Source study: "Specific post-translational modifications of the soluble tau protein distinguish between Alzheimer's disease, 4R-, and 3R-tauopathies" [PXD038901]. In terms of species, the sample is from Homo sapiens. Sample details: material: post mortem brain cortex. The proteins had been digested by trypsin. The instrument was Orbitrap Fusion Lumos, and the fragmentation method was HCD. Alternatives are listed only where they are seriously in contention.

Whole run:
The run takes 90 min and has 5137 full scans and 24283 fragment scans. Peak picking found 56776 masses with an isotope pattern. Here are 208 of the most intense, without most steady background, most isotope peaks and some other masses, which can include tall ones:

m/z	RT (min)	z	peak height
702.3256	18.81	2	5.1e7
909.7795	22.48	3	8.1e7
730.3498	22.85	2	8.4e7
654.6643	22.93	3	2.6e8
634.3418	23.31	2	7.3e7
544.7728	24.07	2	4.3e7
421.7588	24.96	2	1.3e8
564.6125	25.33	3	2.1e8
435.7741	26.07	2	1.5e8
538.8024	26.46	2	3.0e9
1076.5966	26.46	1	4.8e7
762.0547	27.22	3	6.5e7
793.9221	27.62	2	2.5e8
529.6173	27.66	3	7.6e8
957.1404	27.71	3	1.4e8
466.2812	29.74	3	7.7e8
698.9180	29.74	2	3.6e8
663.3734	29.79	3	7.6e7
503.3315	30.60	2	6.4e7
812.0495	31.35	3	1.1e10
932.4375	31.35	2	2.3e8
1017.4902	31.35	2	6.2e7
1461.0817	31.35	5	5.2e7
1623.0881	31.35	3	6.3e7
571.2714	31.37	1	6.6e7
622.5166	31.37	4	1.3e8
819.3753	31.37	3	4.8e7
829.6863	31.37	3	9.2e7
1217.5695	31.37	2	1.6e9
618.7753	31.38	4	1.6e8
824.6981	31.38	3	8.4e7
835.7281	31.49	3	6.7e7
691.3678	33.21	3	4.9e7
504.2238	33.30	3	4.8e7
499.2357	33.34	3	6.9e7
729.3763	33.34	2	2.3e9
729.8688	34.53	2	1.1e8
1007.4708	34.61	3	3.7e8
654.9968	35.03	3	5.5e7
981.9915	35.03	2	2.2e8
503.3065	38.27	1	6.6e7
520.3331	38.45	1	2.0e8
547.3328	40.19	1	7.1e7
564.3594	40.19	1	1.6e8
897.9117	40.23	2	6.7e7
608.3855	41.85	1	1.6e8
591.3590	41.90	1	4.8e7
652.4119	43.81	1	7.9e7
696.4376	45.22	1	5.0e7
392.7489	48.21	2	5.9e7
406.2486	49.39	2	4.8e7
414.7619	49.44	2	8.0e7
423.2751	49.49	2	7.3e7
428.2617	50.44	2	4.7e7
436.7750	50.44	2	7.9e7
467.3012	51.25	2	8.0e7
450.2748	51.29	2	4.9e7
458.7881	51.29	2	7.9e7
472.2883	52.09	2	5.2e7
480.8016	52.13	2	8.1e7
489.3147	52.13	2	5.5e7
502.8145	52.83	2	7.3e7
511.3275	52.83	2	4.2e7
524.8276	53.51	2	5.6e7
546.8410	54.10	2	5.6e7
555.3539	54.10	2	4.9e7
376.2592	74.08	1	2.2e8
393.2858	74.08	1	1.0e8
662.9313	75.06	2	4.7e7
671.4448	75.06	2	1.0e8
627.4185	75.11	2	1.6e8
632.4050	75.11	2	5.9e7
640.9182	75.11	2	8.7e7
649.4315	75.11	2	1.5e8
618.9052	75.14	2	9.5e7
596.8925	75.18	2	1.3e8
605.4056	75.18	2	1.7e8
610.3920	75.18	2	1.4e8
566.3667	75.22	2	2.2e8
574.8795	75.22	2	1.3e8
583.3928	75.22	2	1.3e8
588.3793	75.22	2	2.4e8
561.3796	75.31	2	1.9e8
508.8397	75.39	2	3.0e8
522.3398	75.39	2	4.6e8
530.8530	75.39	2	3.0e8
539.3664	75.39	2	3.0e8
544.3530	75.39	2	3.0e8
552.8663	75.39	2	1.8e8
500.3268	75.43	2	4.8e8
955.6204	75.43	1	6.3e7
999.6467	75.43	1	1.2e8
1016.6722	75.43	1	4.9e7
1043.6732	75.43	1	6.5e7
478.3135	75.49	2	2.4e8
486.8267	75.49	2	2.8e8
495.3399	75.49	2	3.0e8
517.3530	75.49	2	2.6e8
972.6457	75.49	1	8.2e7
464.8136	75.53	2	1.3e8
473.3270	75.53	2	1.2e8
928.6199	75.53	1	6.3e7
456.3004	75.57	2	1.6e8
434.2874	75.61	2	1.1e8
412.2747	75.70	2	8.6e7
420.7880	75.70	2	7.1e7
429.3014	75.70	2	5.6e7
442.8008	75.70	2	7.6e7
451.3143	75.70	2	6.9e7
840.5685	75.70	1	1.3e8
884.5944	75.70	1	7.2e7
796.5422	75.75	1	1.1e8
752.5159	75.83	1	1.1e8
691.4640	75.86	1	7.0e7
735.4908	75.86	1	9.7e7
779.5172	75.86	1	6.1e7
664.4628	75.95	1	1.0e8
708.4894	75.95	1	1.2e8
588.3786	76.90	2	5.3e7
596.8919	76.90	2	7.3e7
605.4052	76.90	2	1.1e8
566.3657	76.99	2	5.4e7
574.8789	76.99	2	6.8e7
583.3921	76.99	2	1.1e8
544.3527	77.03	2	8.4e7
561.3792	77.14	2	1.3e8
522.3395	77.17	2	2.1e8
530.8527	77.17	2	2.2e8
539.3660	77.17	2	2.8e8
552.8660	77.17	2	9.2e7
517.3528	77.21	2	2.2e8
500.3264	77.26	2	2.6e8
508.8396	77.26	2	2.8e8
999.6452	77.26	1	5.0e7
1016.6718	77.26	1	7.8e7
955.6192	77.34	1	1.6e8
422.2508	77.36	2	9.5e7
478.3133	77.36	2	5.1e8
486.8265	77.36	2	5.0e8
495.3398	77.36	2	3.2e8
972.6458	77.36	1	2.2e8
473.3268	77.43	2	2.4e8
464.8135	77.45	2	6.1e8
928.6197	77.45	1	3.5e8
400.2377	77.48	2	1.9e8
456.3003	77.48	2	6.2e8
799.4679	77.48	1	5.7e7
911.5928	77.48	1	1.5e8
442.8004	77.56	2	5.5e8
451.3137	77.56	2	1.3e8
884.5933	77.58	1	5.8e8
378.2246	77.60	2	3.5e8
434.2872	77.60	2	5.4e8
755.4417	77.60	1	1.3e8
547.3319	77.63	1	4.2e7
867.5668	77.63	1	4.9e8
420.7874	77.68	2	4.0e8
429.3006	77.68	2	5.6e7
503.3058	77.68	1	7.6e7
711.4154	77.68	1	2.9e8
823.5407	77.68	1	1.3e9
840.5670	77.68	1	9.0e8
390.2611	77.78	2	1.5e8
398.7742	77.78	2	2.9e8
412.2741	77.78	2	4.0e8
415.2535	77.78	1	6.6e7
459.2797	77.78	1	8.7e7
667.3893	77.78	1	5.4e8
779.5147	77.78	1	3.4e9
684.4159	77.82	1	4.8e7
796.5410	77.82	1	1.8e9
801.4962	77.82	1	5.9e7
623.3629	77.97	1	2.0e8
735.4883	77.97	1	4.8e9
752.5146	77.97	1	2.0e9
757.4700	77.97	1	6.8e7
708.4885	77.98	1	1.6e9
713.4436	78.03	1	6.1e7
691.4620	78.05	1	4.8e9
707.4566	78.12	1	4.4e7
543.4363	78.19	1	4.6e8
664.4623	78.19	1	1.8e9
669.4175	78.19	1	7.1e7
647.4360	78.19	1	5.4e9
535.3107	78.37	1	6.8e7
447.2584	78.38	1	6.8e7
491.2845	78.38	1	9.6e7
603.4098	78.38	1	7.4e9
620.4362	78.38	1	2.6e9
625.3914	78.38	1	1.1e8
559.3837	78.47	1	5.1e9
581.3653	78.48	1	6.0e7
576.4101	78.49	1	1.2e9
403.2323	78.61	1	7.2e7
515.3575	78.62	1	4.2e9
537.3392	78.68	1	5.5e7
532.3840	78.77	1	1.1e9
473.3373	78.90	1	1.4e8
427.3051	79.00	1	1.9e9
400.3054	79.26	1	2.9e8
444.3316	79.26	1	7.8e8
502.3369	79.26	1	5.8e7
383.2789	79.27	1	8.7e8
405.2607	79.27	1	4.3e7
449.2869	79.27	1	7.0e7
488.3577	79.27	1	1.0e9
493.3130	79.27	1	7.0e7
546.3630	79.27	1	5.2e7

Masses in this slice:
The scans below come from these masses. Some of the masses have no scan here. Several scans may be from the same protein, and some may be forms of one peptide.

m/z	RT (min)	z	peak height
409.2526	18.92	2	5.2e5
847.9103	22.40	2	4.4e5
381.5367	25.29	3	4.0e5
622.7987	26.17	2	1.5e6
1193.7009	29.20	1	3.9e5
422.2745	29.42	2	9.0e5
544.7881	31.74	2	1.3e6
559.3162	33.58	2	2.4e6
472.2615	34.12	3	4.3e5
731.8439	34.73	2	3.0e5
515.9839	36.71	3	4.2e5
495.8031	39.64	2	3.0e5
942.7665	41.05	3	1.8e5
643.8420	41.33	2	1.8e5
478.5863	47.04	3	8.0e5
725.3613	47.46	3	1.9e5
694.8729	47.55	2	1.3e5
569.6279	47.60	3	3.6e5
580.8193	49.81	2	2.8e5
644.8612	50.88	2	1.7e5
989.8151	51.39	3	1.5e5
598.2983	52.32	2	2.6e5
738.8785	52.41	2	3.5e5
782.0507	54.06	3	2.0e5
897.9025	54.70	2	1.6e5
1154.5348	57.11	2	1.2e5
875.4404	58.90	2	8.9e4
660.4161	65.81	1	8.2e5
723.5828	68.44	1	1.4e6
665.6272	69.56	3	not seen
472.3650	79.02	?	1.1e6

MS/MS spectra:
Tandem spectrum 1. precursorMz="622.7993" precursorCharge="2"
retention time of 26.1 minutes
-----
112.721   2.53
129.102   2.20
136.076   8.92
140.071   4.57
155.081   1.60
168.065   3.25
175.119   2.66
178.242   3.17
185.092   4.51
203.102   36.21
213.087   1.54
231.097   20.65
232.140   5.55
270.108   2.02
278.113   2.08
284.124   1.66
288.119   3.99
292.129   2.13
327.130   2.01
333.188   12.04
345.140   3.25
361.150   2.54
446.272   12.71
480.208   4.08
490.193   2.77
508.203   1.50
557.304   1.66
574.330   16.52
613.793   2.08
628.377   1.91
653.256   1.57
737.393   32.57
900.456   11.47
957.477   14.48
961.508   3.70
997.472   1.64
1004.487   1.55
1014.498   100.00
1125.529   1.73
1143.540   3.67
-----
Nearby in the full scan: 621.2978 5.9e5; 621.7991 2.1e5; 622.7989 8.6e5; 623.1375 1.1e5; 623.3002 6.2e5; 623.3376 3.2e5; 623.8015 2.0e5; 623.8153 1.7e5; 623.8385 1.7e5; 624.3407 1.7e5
Shortlist:
1) TEGGYYQITGR, 99%
Source protein: Acetyl-coenzyme A synthetase 2-like, mitochondrial (ACSS1, Q9NUB1)
Labelled peaks: y9 1014.498, a2 203.102, y6 737.393, b2 231.097, y5 574.330, y8 957.477, y4 446.272, y3 333.188, y7 900.456, immonium Y 136.076, y2 232.140, a5 480.208, b3 288.119, y10 1143.540, b4 345.140, b5-18 490.193, y1 175.119, int(YQ) 292.129, int(GGY) 278.113, parent-18(2+) 613.793, b3-18 270.108, b4-18 327.130, y10-18 1125.529, y5-17 557.304, y9-17 997.472, b6-18 653.256, b2-18 213.087, b5 508.203

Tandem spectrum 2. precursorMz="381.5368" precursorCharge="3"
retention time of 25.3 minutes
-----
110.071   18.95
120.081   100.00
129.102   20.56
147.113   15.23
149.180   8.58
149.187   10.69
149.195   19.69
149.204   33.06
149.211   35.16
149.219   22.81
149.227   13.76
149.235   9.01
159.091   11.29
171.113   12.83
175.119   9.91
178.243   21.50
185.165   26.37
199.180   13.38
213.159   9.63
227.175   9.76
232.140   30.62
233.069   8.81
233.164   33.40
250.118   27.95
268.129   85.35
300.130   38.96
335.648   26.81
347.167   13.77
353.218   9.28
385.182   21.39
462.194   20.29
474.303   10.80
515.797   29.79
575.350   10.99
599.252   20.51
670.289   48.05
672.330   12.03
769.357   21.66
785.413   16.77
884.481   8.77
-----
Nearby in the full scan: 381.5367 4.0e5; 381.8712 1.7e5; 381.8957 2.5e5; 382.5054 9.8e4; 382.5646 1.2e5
Shortlist:
1) FLIVAHDDGR, 99%
Source protein: Fascin (FSCN1, Q16658)
Labelled peaks: immonium F 120.081, y6 670.289, y5(2+) 300.130, a2 233.164, y2 232.140, y6(2+) 335.648, int(IV-28) 185.165, y7 769.357, y7(2+) 385.182, y5 599.252, y4 462.194, immonium H 110.071, y3 347.167, int(LI-28) 199.180, int(VA) 171.113, y1 175.119, int(LI) 227.175, int(IV) 213.159

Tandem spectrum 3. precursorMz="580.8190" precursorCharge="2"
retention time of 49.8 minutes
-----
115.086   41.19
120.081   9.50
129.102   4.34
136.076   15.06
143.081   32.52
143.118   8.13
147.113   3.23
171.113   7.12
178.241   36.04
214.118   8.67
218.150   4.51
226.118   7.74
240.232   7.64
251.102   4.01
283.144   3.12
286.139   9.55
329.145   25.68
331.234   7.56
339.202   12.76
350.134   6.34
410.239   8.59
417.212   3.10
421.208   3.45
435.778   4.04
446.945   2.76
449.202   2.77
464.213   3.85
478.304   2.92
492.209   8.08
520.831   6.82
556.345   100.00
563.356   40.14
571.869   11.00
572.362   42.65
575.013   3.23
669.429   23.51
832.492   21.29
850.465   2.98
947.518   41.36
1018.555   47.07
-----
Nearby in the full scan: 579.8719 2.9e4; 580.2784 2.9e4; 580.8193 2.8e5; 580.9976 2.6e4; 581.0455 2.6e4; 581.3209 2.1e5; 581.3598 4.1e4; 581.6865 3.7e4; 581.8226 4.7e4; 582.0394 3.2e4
Shortlist:
1) (carb)-VADYIPQLAK, 80%
2) another sequence or form, 20%
Source protein: Glutaminase kidney isoform, mitochondrial (GLS, O94925), if the peptide is right
Labelled peaks: y5 556.345, y9 1018.555, y8 947.518, a1 115.086, b1 143.081, b3 329.145, y6 669.429, y7 832.492, immonium Y 136.076, int(IPQ) 339.202, b2 214.118, int(PQLA) 410.239, b4 492.209, int(PQ) 226.118, y3 331.234, int(ADY) 350.134, y2 218.150, y1-18 129.102, a4 464.213, y1 147.113

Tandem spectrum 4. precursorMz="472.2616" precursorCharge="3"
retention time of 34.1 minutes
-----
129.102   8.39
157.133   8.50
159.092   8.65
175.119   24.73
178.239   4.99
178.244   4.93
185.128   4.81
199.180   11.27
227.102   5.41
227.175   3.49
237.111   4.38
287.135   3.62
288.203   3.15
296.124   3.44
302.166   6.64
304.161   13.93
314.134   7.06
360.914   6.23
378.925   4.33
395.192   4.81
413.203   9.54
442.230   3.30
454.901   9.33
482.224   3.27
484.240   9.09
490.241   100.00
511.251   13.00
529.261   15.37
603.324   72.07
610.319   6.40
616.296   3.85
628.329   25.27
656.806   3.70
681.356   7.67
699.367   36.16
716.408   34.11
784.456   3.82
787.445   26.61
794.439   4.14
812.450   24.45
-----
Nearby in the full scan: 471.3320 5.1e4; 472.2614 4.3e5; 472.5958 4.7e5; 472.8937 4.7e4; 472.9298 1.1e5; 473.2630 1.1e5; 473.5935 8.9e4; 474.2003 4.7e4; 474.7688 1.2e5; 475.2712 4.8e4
Shortlist:
1) KSPESVALIWER, 99%
Source protein: Acetyl-coenzyme A synthetase 2-like, mitochondrial (ACSS1, Q9NUB1)
Labelled peaks: y3 490.241, y4 603.324, b7 699.367, y5 716.408, y6 787.445, b6 628.329, y1 175.119, b8 812.450, b5 529.261, y2 304.161, b5-18 511.251, int(LI-28) 199.180, int(PESV) 413.203, int(PESVA) 484.240, immonium W 159.092, int(AL-28) 157.133, b7-18 681.356, int(SPE) 314.134, y4(2+) 302.166, b6-18 610.319, int(PE) 227.102, int(AL) 185.128, y3-17(2+) 237.111, b8-18 794.439, a8 784.456, y2-17 287.135, int(LI) 227.175, int(SPE-18) 296.124, b4 442.230

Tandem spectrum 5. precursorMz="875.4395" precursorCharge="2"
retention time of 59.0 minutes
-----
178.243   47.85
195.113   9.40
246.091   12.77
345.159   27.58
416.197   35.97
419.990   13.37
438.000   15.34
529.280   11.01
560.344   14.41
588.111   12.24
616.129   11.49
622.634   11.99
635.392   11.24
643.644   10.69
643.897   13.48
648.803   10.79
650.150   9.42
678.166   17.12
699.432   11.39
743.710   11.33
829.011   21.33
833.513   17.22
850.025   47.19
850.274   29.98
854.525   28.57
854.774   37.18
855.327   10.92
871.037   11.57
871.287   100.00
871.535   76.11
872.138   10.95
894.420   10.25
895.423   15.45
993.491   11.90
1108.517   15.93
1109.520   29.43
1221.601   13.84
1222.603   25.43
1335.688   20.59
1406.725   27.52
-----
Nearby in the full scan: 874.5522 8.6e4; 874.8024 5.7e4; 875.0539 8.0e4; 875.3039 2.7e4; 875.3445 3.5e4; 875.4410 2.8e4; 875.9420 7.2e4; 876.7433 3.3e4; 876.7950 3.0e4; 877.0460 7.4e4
Shortlist:
1) (carb)-AMVALIDVFHQYSGR, 75%
2) another sequence or form, 25%
Source protein: Protein S100-B (S100B, P04271), if the peptide is right
Labelled peaks: b4 416.197, b3 345.159, y9 1108.517, y10 1221.601, b2 246.091, y8 993.491, b5 529.280, y7 894.420

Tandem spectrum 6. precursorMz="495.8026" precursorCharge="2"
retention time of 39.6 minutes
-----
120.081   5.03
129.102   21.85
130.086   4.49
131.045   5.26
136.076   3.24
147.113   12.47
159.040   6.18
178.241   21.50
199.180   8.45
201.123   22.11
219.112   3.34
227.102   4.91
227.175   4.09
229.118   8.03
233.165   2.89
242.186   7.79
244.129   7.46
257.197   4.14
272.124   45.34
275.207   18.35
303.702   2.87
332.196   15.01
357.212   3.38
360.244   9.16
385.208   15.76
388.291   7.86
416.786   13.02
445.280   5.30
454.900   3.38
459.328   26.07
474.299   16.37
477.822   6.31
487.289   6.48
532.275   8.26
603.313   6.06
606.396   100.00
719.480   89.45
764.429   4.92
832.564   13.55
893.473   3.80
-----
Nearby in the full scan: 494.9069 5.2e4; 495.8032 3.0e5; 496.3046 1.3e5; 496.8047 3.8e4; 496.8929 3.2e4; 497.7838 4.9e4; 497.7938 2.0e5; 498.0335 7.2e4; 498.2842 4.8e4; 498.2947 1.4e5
Shortlist:
1) (carb)-DIIFAIKK, 90%
Source protein: Pyruvate dehydrogenase E1 component subunit beta, mitochondrial (PDHB, P11177)
Labelled peaks: y5 606.396, y6 719.480, b2 272.124, y4 459.328, y1-18 129.102, y2 275.207, b3 385.208, int(IFA) 332.196, y7 832.564, y7(2+) 416.786, y1 147.113, y6(2+) 360.244, int(II-28) 199.180, b4 532.275, y3 388.291, int(IK) 242.186, a2 244.129, parent-17(2+) 487.289, b1 159.040, b5 603.313, int(IIFA) 445.280, a1 131.045, immonium F 120.081, y1-17 130.086, y2-18 257.197, int(II) 227.175, a3 357.212, int(FA) 219.112, y5(2+) 303.702

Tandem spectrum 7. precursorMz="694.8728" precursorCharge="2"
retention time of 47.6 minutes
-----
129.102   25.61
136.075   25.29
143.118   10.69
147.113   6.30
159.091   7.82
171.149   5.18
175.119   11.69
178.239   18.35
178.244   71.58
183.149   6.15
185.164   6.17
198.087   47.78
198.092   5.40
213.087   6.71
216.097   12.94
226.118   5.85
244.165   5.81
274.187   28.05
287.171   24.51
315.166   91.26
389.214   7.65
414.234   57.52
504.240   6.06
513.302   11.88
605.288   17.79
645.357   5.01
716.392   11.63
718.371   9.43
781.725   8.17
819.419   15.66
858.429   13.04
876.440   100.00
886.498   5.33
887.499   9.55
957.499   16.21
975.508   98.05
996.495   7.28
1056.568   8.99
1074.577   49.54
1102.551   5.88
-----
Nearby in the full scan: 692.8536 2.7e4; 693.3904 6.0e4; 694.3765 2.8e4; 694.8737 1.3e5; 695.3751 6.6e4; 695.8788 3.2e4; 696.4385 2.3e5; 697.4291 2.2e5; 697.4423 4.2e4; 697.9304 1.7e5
Shortlist:
1) (carb)-TAVVVGTITDDVR, 90%
Source protein: Large ribosomal subunit protein eL18 (RPL18, Q07020)
Labelled peaks: y8 876.440, y9 975.508, b3 315.166, b4 414.234, y10 1074.577, b2-18 198.087, y2 274.187, a3 287.171, y5 605.288, y9-18 957.499, y7 819.419, y8-18 858.429, b2 216.097, b5 513.302, y1 175.119, y6 718.371, y10-18 1056.568, y3 389.214, y4 504.240

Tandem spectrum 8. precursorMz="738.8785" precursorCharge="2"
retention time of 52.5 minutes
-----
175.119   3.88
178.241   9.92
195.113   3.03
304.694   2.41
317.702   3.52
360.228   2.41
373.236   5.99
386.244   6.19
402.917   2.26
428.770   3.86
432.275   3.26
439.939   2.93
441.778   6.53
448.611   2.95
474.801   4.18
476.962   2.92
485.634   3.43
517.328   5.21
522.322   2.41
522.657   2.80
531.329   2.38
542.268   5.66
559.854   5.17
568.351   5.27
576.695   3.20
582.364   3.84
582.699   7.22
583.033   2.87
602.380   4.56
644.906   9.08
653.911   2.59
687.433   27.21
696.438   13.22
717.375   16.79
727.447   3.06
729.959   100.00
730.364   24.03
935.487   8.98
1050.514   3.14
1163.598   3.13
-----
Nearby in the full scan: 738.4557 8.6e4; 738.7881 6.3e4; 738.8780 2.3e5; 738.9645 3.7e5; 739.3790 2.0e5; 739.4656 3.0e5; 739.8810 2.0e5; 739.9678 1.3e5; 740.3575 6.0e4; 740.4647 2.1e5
Shortlist:
1) (carb)-GGRLDGAWWFLR, 35%
2) another sequence or form, 65%
Source protein: Tubulointerstitial nephritis antigen-like (TINAGL1, Q9GZM7), if the peptide is right
Labelled peaks: parent-17(2+) 730.364, y7 935.487, b5 542.268, y1 175.119, y8 1050.514, y9 1163.598

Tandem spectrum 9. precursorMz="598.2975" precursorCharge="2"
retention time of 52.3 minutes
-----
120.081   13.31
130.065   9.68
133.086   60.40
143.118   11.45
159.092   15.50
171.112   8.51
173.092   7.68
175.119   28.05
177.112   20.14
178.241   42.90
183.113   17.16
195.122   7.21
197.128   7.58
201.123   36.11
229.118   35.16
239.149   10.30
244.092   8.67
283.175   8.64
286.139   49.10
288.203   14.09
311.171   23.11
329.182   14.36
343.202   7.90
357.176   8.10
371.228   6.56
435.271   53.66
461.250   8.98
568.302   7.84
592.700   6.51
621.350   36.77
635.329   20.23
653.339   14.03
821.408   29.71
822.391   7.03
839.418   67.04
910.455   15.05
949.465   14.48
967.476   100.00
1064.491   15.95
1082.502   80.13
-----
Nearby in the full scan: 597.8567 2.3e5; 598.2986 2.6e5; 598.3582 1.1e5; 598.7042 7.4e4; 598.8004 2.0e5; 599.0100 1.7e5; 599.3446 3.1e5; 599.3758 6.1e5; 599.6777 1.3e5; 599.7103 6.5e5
Shortlist:
1) LDGAW(diox)WFLR, 55%
2) LDGAWW(diox)FLR, 30%
Too few site-determining ions to place the modification firmly.
Source protein: Tubulointerstitial nephritis antigen-like (TINAGL1, Q9GZM7)
Labelled peaks under the best match: y7 967.476, y8 1082.502, y5 839.418, y3 435.271, b3 286.139, y4 621.350, a2 201.123, b2 229.118, y1 175.119, y8-18 1064.491, immonium W 159.092, y6 910.455, a4 329.182, y2 288.203, immonium F 120.081, int(DGA) 244.092, b4 357.176, y5-17 822.391

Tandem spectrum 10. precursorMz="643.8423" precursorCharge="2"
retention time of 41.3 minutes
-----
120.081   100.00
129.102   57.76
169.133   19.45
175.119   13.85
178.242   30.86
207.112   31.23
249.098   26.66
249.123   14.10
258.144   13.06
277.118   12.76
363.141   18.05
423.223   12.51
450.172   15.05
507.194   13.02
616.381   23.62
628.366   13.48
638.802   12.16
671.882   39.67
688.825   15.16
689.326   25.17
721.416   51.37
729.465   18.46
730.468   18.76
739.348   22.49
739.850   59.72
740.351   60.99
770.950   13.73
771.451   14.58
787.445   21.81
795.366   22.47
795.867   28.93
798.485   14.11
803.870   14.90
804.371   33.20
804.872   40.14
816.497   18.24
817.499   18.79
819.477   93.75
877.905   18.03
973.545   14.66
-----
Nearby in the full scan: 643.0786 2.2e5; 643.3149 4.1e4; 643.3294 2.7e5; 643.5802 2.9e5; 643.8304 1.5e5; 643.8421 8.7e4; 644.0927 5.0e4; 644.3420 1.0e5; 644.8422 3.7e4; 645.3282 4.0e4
Shortlist:
1) SPESVALIWER, 90%
Source protein: Acetyl-coenzyme A synthetase 2-like, mitochondrial (ACSS1, Q9NUB1)
Labelled peaks: y6 787.445, y8 973.545, y1 175.119
Further peaks fit a co-eluting peptide: KLFIGGLSFETTDDSLREHFEK [z=4] - y3 423.223, b6 616.381, y5 689.326, b7 729.465, b8 816.497

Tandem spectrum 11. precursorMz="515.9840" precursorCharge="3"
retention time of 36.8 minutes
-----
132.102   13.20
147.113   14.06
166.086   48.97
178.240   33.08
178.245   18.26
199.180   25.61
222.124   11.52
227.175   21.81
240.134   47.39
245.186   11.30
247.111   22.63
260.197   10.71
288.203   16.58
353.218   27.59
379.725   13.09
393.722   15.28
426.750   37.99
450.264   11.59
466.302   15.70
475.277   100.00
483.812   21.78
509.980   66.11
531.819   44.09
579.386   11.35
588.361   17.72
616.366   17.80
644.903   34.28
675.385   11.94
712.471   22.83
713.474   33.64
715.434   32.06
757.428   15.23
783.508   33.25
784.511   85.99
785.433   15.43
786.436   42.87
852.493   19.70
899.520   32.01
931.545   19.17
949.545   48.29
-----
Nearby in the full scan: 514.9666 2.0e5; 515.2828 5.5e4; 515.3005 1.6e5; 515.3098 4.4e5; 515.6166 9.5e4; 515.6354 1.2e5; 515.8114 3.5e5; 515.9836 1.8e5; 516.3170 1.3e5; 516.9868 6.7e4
Shortlist:
1) EKLILPHVDIQLK, 99%
Source protein: Isocitrate dehydrogenase [NADP], mitochondrial (IDH2, P48735)
Labelled peaks: y8(2+) 475.277, parent-18(3+) 509.980, y8 949.545, b2-18 240.134, y9(2+) 531.819, y7(2+) 426.750, y11(2+) 644.903, y6 715.434, b3-18 353.218, int(LI-28) 199.180, int(LI) 227.175, y7 852.493, y5 616.366, y10(2+) 588.361, b4-18 466.302, y1 147.113, b5-18 579.386, y2 260.197

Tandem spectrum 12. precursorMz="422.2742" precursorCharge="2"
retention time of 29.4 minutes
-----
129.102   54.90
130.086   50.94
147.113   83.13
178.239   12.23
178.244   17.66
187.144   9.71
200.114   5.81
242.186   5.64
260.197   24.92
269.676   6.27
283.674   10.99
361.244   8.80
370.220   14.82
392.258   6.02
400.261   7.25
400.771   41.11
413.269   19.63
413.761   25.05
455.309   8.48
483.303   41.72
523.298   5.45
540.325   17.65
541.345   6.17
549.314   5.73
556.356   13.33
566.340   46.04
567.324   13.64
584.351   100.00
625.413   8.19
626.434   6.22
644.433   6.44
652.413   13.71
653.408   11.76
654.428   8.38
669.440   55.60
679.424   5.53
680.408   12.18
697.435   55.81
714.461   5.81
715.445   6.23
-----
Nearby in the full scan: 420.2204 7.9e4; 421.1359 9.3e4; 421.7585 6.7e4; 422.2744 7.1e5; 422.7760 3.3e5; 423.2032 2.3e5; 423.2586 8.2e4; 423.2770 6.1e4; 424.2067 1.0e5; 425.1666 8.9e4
Shortlist:
1) (carb)-RGILTLK, 90%
Source protein: Actin, cytoplasmic 2 (ACTG1, P63261) (or a close relative)
Labelled peaks: b5 584.351, y1 147.113, b6 697.435, a6 669.440, y1-18 129.102, y1-17 130.086, b5-18 566.340, b4 483.303, parent-17(2+) 413.761, y2 260.197, parent-18(2+) 413.269, b3 370.220, b5-17 567.324, a5 556.356, b6-17 680.408, b5-18(2+) 283.674, y3 361.244, a4 455.309, y6 644.433, b1 200.114, y2-18 242.186, b6-18 679.424

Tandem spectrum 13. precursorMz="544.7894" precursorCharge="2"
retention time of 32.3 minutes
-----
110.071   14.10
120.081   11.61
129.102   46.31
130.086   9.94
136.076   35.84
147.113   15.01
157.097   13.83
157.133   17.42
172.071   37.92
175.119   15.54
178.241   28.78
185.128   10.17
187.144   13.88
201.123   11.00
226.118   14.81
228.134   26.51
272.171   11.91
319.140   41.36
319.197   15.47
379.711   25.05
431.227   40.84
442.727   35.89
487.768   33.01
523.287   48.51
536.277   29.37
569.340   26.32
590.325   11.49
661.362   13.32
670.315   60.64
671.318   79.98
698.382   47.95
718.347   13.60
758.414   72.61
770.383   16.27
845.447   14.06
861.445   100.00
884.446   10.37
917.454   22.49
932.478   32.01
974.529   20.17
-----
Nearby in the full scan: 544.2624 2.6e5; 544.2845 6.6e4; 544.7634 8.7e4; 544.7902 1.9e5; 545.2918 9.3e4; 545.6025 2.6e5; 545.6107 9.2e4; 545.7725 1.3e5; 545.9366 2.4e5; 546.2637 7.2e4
Shortlist:
1) (carb)-ALYEHLTAK, 85%
2) another sequence or form, 15%
Source protein: Leucine-rich PPR motif-containing protein, mitochondrial (LRPPRC, P42704)
Labelled peaks: y7 861.445, y6 698.382, y1-18 129.102, y7(2+) 431.227, immonium Y 136.076, y8(2+) 487.768, parent-17(2+) 536.277, b2 228.134, y5 569.340, y8 974.529, b6 770.383, y3 319.197, y1 147.113, immonium H 110.071, y2-17 201.123, y1-17 130.086

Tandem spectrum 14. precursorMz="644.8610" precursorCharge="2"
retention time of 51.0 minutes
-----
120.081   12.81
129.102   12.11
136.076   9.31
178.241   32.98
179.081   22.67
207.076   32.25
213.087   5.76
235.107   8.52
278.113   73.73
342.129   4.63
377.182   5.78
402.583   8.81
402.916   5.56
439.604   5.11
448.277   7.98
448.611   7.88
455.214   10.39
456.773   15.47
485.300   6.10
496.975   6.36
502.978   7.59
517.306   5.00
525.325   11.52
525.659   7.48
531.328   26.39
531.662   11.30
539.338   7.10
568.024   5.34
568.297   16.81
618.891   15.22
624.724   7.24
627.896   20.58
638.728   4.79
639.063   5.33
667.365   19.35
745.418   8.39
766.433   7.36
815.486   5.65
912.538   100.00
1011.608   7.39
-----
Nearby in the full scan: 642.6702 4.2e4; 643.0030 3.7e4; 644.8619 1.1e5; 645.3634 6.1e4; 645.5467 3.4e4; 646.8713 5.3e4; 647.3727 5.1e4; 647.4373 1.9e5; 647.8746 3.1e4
Shortlist:
1) (carb)-YAVPDEILVVK, 35%
2) another sequence or form, 65%
Source protein: Acetyl-coenzyme A synthetase 2-like, mitochondrial (ACSS1, Q9NUB1), if the peptide is right
Labelled peaks: y8 912.538, b2 278.113, b1 207.076, a1 179.081, int(PDEILV) 667.365, int(PDEIL) 568.297, y8(2+) 456.773, y1-18 129.102, int(PDEI) 455.214, immonium Y 136.076, y9 1011.608, b3 377.182, int(PD) 213.087, y7 815.486, int(PDE) 342.129

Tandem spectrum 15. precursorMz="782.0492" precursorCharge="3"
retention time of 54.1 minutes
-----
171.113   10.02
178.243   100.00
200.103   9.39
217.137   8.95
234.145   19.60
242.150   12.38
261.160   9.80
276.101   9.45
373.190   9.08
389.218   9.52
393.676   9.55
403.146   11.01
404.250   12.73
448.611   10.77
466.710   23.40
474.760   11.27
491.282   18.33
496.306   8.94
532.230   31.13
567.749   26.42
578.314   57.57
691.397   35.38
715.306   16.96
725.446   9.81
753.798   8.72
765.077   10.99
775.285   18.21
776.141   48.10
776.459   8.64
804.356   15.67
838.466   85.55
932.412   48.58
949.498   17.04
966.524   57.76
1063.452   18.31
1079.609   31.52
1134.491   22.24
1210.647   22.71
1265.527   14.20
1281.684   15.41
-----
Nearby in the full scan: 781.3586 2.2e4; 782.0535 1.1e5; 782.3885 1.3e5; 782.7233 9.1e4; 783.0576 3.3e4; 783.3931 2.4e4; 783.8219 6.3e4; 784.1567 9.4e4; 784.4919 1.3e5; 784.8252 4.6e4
Shortlist:
1) VAM(ox)QDATAQMAMLQFISSGLSK, 99%
Source protein: Aconitate hydratase, mitochondrial (ACO2, Q99798)
Labelled peaks: y8 838.466, y9 966.524, y6 578.314, b9 932.412, y7 691.397, y10 1079.609, y11 1210.647, b11 1134.491, y2 234.145, y5 491.282, b10 1063.452, y9-17 949.498, b7-18 715.306, b8 804.356, y12 1281.684, b12 1265.527, y4 404.250, int(LQ) 242.150, y9-18(2+) 474.760, b2 171.113, int(FI) 261.160, int(LQF) 389.218, int(M(ox)Q) 276.101, int(AQ) 200.103, int(MLQ) 373.190

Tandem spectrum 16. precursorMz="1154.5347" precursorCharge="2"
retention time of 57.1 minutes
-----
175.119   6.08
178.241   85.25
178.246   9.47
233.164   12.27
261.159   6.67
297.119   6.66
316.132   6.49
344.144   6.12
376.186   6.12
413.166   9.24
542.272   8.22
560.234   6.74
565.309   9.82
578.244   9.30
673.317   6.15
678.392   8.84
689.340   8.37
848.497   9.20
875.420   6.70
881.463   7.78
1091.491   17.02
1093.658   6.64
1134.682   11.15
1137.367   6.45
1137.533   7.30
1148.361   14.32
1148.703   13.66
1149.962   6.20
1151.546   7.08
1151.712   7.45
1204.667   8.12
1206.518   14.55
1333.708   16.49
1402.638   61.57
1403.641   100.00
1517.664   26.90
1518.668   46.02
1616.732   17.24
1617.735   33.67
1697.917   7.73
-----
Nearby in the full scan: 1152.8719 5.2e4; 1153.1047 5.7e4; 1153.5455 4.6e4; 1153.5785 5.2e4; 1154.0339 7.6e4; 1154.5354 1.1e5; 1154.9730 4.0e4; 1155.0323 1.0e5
Shortlist:
1) FLN(deam)DSIVDPVDSEWFGFYR via the M+1 peak, 90%
Source protein: Palmitoyl-protein thioesterase 1 (PPT1, P50897)
Labelled peaks: y11 13C 1403.641, y11 1402.638, y12 13C 1518.668, y13 13C 1617.735, y12 1517.664, y13 1616.732, y8 1091.491, y9 1206.518, a2 233.164, b5 578.244, y5 689.340, y4 542.272, b5-18 560.234, y6 875.420, b2 261.159, b6-18 673.317, int(LN(deam)D) 344.144, b3 376.186, y1 175.119

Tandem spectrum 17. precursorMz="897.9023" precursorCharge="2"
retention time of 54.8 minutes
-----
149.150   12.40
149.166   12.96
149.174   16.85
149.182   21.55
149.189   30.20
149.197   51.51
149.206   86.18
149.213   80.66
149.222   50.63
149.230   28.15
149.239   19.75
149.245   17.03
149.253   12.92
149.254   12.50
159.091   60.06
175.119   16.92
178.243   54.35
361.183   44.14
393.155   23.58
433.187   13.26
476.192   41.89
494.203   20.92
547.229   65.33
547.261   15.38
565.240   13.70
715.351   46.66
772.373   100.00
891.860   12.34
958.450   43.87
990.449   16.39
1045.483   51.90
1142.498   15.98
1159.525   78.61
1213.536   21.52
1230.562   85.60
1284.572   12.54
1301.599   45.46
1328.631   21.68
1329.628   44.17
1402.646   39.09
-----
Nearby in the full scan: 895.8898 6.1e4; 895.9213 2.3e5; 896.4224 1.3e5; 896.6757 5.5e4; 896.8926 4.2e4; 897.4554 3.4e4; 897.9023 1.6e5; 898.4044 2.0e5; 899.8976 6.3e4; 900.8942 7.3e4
Shortlist:
1) (carb)-YWTAANSWGPAWGER, 85%
2) another sequence or form, 15%
Source protein: Tubulointerstitial nephritis antigen-like (TINAGL1, Q9GZM7)
Labelled peaks: y7 772.373, y11 1230.562, y10 1159.525, b4-18 547.229, immonium W 159.091, y9 1045.483, y6 715.351, y12 1301.599, y3 361.183, y8 958.450, b3-18 476.192, y13 1402.646, b2 393.155, y11-17 1213.536, b3 494.203, y1 175.119, y10-17 1142.498, y4 547.261, b4 565.240, y12-17 1284.572

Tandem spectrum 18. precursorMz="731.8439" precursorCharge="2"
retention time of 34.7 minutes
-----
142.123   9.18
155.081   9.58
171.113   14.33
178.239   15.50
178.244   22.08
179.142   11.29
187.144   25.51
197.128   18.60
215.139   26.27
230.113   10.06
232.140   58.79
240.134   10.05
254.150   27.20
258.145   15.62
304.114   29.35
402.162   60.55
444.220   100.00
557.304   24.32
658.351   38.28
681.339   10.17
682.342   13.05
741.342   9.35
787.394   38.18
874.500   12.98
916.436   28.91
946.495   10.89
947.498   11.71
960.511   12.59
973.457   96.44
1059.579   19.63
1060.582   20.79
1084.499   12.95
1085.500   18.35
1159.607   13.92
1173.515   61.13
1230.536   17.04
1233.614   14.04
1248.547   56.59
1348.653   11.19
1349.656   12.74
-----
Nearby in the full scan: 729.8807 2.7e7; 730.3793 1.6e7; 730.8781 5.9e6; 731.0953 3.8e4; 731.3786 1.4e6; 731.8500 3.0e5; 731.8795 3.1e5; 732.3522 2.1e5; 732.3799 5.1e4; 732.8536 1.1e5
Shortlist:
1) ITGW(diox)GEETLPDGR, 90%
Source protein: Tubulointerstitial nephritis antigen-like (TINAGL1, Q9GZM7)
Labelled peaks: y4 444.220, y9 973.457, y10-18 1173.515, y2 232.140, y11 1248.547, y6 658.351, y7 787.394, y8 916.436, b3-18 254.150, b2 215.139, a2 187.144, y5 557.304, b2-18 197.128, y11-18 1230.536

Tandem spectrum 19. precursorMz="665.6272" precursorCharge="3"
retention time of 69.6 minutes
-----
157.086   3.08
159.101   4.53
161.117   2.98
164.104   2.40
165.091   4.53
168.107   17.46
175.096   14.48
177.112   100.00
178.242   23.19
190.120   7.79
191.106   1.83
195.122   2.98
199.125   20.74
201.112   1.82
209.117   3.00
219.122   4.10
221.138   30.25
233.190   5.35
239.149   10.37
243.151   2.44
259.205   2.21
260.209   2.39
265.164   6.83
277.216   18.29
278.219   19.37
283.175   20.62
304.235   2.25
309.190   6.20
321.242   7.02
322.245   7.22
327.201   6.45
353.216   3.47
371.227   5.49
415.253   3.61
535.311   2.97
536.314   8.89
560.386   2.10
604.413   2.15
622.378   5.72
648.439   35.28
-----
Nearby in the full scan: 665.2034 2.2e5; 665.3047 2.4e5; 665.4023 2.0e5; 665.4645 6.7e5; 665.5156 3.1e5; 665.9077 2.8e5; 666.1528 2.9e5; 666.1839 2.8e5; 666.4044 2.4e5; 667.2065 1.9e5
Shortlist: unidentified

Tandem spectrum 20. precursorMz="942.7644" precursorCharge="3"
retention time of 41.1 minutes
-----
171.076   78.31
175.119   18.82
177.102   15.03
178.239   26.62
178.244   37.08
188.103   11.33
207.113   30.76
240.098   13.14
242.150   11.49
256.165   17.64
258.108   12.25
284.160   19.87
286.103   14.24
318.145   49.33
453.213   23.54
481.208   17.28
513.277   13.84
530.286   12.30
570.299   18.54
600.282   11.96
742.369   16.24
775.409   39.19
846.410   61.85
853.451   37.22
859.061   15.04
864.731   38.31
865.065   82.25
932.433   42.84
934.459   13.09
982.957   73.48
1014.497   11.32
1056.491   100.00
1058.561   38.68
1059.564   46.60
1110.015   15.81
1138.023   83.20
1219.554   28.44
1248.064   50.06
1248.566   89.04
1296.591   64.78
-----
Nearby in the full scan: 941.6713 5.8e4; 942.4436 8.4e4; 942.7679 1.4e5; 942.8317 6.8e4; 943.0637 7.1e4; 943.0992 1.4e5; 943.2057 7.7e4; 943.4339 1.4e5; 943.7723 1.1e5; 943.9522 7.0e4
Shortlist:
1) AYPGYYFTGDGAYRTEGGYYQITGR, 90%
Source protein: Acetyl-coenzyme A synthetase 2-like, mitochondrial (ACSS1, Q9NUB1)
Labelled peaks: y19(2+) 1056.491, y22(2+) 13C 1248.566, y20(2+) 1138.023, y23(3+) 13C 865.065, y18(2+) 982.957, y23(2+) 1296.591, y15(2+) 846.410, y22(2+) 1248.064, int(YPG) 318.145, y17(2+) 932.433, y23(3+) 864.731, a2 207.113, y21(2+) 1219.554, y1 175.119, int(YPGY) 481.208, int(QI) 242.150, y9 1014.497

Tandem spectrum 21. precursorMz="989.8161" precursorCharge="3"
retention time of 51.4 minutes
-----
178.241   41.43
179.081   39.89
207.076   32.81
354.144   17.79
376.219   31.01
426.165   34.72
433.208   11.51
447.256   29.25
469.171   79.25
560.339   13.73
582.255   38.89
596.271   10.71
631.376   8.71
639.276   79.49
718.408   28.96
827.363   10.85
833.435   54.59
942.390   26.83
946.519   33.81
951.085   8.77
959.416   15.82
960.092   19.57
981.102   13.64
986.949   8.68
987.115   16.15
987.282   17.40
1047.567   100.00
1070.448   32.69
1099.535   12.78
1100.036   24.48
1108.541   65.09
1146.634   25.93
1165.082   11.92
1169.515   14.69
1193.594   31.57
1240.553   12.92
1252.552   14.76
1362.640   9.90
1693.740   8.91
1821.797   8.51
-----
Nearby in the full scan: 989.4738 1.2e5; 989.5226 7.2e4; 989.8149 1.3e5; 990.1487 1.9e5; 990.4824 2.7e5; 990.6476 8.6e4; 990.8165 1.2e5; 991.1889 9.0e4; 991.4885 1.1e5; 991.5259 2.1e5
Shortlist:
1) (carb)-YFDLGLPNRDQTDDQVTIDSALATQK, 90%
Source protein: Isocitrate dehydrogenase [NADP], mitochondrial (IDH2, P48735)
Labelled peaks: y10 1047.567, b5 639.276, b3 469.171, y20(2+) 1108.541, y8 833.435, a1 179.081, b4 582.255, y9 946.519, b1 207.076, y22(2+) 1193.594, y3 376.219, y4 447.256, y7 718.408, y11 1146.634, y20-17(2+) 1100.036, b2 354.144, y5 560.339, y20-18(2+) 1099.535, y21(2+) 1165.082, int(FDLG) 433.208, b11 1362.640, b14 1693.740, y6 631.376, b15 1821.797

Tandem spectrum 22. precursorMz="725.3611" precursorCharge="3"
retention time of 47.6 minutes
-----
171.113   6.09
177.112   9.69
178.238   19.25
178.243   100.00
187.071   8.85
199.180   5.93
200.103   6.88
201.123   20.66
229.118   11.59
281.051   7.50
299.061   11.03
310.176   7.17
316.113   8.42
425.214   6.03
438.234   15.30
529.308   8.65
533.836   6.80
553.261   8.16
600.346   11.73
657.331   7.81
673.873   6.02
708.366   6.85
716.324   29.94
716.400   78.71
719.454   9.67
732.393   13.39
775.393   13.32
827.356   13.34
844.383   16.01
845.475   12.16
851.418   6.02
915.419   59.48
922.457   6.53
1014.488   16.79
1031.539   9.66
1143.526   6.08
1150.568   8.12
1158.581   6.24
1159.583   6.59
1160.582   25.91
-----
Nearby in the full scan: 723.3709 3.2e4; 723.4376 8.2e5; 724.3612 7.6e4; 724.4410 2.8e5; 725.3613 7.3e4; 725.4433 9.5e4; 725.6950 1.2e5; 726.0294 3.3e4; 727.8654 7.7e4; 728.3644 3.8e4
Shortlist:
1) DEKVFLLGEEVAQYDGAYK, 99%
Source protein: Pyruvate dehydrogenase E1 component subunit beta, mitochondrial (PDHB, P11177)
Labelled peaks: y8 915.419, y6 716.324, b10 1160.582, y9 1014.488, y7 844.383, y4 438.234, b6 732.393, y7-17 827.356, b7 845.475, b9 1031.539, int(GEE) 316.113, y5 553.261, b12-17(2+) 657.331, y2 310.176, y10 1143.526

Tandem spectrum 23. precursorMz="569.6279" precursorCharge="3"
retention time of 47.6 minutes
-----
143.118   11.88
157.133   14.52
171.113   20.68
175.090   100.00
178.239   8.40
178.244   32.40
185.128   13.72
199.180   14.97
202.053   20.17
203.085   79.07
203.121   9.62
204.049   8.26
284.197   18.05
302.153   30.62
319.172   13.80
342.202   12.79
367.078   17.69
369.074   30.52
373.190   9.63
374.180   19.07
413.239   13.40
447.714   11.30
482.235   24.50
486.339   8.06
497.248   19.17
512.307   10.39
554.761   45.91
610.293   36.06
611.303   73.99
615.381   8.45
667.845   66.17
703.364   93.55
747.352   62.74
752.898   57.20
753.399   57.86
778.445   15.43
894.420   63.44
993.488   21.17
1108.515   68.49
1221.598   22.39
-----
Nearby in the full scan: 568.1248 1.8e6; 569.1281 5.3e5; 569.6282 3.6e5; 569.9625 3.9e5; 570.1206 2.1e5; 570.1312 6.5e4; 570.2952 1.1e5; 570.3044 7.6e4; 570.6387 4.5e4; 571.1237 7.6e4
Shortlist:
1) AMVALIDVFHQYSGR, 99%
Source protein: Protein S100-B (S100B, P04271)
Labelled peaks: a2 175.090, y12(2+) 703.364, b2 203.085, y10(2+) 611.303, y9 1108.515, y11(2+) 667.845, y7 894.420, y6 747.352, y13(2+) 13C 753.399, y13(2+) 752.898, y9(2+) 554.761, y5 610.293, b3 302.153, y4 482.235, y10 1221.598, y8 993.488, int(VA) 171.113, y8(2+) 497.248, y6(2+) 374.180, int(VAL) 284.197, int(AL-28) 157.133, y3 319.172, int(AL) 185.128, int(ALID) 413.239, int(LID) 342.202, int(VA-28) 143.118, y7(2+) 447.714, b4 373.190

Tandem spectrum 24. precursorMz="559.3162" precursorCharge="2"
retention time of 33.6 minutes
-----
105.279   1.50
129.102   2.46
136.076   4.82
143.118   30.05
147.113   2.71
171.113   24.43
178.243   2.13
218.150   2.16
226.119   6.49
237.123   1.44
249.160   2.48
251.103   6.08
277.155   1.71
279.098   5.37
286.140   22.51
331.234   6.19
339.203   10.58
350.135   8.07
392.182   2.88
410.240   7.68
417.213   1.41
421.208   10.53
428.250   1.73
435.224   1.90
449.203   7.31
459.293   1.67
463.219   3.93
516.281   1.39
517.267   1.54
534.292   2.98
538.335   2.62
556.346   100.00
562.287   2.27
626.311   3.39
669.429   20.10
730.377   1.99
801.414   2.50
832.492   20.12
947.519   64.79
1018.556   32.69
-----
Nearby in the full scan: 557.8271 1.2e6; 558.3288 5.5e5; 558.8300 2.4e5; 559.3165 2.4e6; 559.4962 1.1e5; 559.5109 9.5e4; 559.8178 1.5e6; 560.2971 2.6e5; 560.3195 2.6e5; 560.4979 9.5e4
Shortlist:
1) VADYIPQLAK, 99%
Source protein: Glutaminase kidney isoform, mitochondrial (GLS, O94925)
Labelled peaks: y5 556.346, y8 947.519, y9 1018.556, a2 143.118, b2 171.113, b3 286.140, y7 832.492, y6 669.429, int(IPQ) 339.203, a4 421.208, int(ADY) 350.135, int(PQLA) 410.240, b4 449.203, int(PQ) 226.119, y3 331.234, int(DY-28) 251.103, int(DY) 279.098, immonium Y 136.076, int(ADYI) 463.219, a5 534.292, int(DYI) 392.182, y1 147.113, int(YI-28) 249.160, y1-18 129.102, b5 562.287, y2 218.150, int(YI) 277.155, y4 459.293

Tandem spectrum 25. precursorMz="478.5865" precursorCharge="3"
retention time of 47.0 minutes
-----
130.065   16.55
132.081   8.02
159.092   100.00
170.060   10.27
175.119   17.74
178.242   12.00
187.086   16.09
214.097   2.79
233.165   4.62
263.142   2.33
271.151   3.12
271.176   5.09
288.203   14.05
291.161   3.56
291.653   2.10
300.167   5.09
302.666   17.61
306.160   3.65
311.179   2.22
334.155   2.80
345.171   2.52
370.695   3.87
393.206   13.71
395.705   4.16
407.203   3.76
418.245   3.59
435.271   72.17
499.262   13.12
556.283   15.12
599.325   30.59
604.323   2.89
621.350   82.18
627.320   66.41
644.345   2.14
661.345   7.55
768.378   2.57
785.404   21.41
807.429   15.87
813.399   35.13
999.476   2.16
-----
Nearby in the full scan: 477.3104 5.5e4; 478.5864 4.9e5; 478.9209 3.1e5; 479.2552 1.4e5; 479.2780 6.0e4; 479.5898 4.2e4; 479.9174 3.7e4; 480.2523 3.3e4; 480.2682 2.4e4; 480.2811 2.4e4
Shortlist:
1) GGRLDGAWWFLR, 99%
Source protein: Tubulointerstitial nephritis antigen-like (TINAGL1, Q9GZM7)
Labelled peaks: immonium W 159.092, y4 621.350, y3 435.271, b7 627.320, b8 813.399, a7 599.325, a8 785.404, y1 175.119, y4-17(2+) 302.666, y5 807.429, b6 556.283, y2 288.203, b5 499.262, y2-17 271.176, y5-17(2+) 395.705, b8(2+) 407.203, int(WF-28) 306.160, y3-17 418.245, b3 271.151, y4-17 604.323, int(WF) 334.155, y4(2+) 311.179, b9 999.476

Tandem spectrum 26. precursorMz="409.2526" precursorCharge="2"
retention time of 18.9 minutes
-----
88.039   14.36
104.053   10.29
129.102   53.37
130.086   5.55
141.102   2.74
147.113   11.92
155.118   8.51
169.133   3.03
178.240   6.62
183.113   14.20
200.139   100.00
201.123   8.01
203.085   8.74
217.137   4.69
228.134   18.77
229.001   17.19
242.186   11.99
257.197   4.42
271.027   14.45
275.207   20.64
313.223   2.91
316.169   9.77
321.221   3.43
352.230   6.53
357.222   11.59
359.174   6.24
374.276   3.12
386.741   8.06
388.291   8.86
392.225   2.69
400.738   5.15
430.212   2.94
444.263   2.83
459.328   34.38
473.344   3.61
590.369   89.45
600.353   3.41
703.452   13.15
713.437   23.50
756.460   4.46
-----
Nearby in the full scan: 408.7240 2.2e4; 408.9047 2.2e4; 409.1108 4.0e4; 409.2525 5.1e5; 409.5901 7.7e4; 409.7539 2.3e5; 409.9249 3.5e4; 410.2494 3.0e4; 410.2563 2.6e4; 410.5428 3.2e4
Shortlist:
1) NLMALKK, 99%
Source protein: Palmitoyl-protein thioesterase 1 (PPT1, P50897)
Labelled peaks: a2 200.139, y5 590.369, y1-18 129.102, y4 459.328, y2 275.207, b2 228.134, y6 703.452, int(LK) 242.186, y1 147.113, immonium M 104.053, int(LMA) 316.169, y3 388.291, int(MA) 203.085, y6(2+) 352.230, b3 359.174, y1-17 130.086, parent-17(2+) 400.738, y2-18 257.197, b4 430.212, int(ALK) 313.223, int(MALK) 444.263

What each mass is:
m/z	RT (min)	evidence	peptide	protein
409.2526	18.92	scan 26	NLMALKK	PPT1
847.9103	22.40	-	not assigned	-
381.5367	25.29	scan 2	FLIVAHDDGR	FSCN1
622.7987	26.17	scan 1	TEGGYYQITGR	ACSS1
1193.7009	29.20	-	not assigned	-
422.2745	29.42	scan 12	(carb)-RGILTLK	ACTG1 (or a close relative)
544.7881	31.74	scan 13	(carb)-ALYEHLTAK	LRPPRC
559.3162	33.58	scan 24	VADYIPQLAK	GLS
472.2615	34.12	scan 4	KSPESVALIWER	ACSS1
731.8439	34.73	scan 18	ITGW(diox)GEETLPDGR	TINAGL1
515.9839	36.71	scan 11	EKLILPHVDIQLK	IDH2
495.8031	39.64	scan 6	(carb)-DIIFAIKK	PDHB
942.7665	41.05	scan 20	AYPGYYFTGDGAYRTEGGYYQITGR	ACSS1
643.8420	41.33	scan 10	SPESVALIWER	ACSS1
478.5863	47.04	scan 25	GGRLDGAWWFLR	TINAGL1
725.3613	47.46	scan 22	DEKVFLLGEEVAQYDGAYK	PDHB
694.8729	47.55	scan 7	(carb)-TAVVVGTITDDVR	RPL18
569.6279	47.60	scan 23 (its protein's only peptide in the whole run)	AMVALIDVFHQYSGR	S100B (rests on one peptide)
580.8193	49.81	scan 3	(carb)-VADYIPQLAK (uncertain)	GLS, if the peptide is right
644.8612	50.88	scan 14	(carb)-YAVPDEILVVK (only a guess)	ACSS1, if the peptide is right
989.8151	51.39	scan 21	(carb)-YFDLGLPNRDQTDDQVTIDSALATQK	IDH2
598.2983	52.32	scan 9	LDGAW(diox)WFLR (site uncertain)	TINAGL1
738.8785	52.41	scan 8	(carb)-GGRLDGAWWFLR (only a guess)	TINAGL1, if the peptide is right
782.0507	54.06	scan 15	VAM(ox)QDATAQMAMLQFISSGLSK	ACO2
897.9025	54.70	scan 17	(carb)-YWTAANSWGPAWGER	TINAGL1
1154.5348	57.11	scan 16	FLN(deam)DSIVDPVDSEWFGFYR via the M+1 peak	PPT1
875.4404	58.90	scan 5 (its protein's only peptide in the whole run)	(carb)-AMVALIDVFHQYSGR (uncertain)	S100B, if the peptide is right (rests on one peptide)
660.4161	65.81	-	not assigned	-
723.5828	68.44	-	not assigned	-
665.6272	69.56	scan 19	not assigned	-
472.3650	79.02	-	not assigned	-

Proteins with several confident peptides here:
- Scans 1, 4, 10 and 20: 4 peptides of Acetyl-coenzyme A synthetase 2-like, mitochondrial (ACSS1, Q9NUB1). These scans cover residues 121-132 and 524-548 of its 689 residues. Scan 14 may belong here too.
- Scans 6 and 22: 2 peptides of Pyruvate dehydrogenase E1 component subunit beta, mitochondrial (PDHB, P11177). These scans cover residues 50-68 and 348-355 of its 359 residues.
- Scans 9, 17, 18 and 25: 4 peptides of Tubulointerstitial nephritis antigen-like (TINAGL1, Q9GZM7). These scans cover residues 272-283, 404-416 and 420-434 of its 467 residues. Scan 8 may belong here too.
- Scans 11 and 21: 2 peptides of Isocitrate dehydrogenase [NADP], mitochondrial (IDH2, P48735). These scans cover residues 68-106 of its 452 residues.
- Scans 16 and 26: 2 peptides of Palmitoyl-protein thioesterase 1 (PPT1, P50897). These scans cover residues 218-224 and 230-248 of its 306 residues.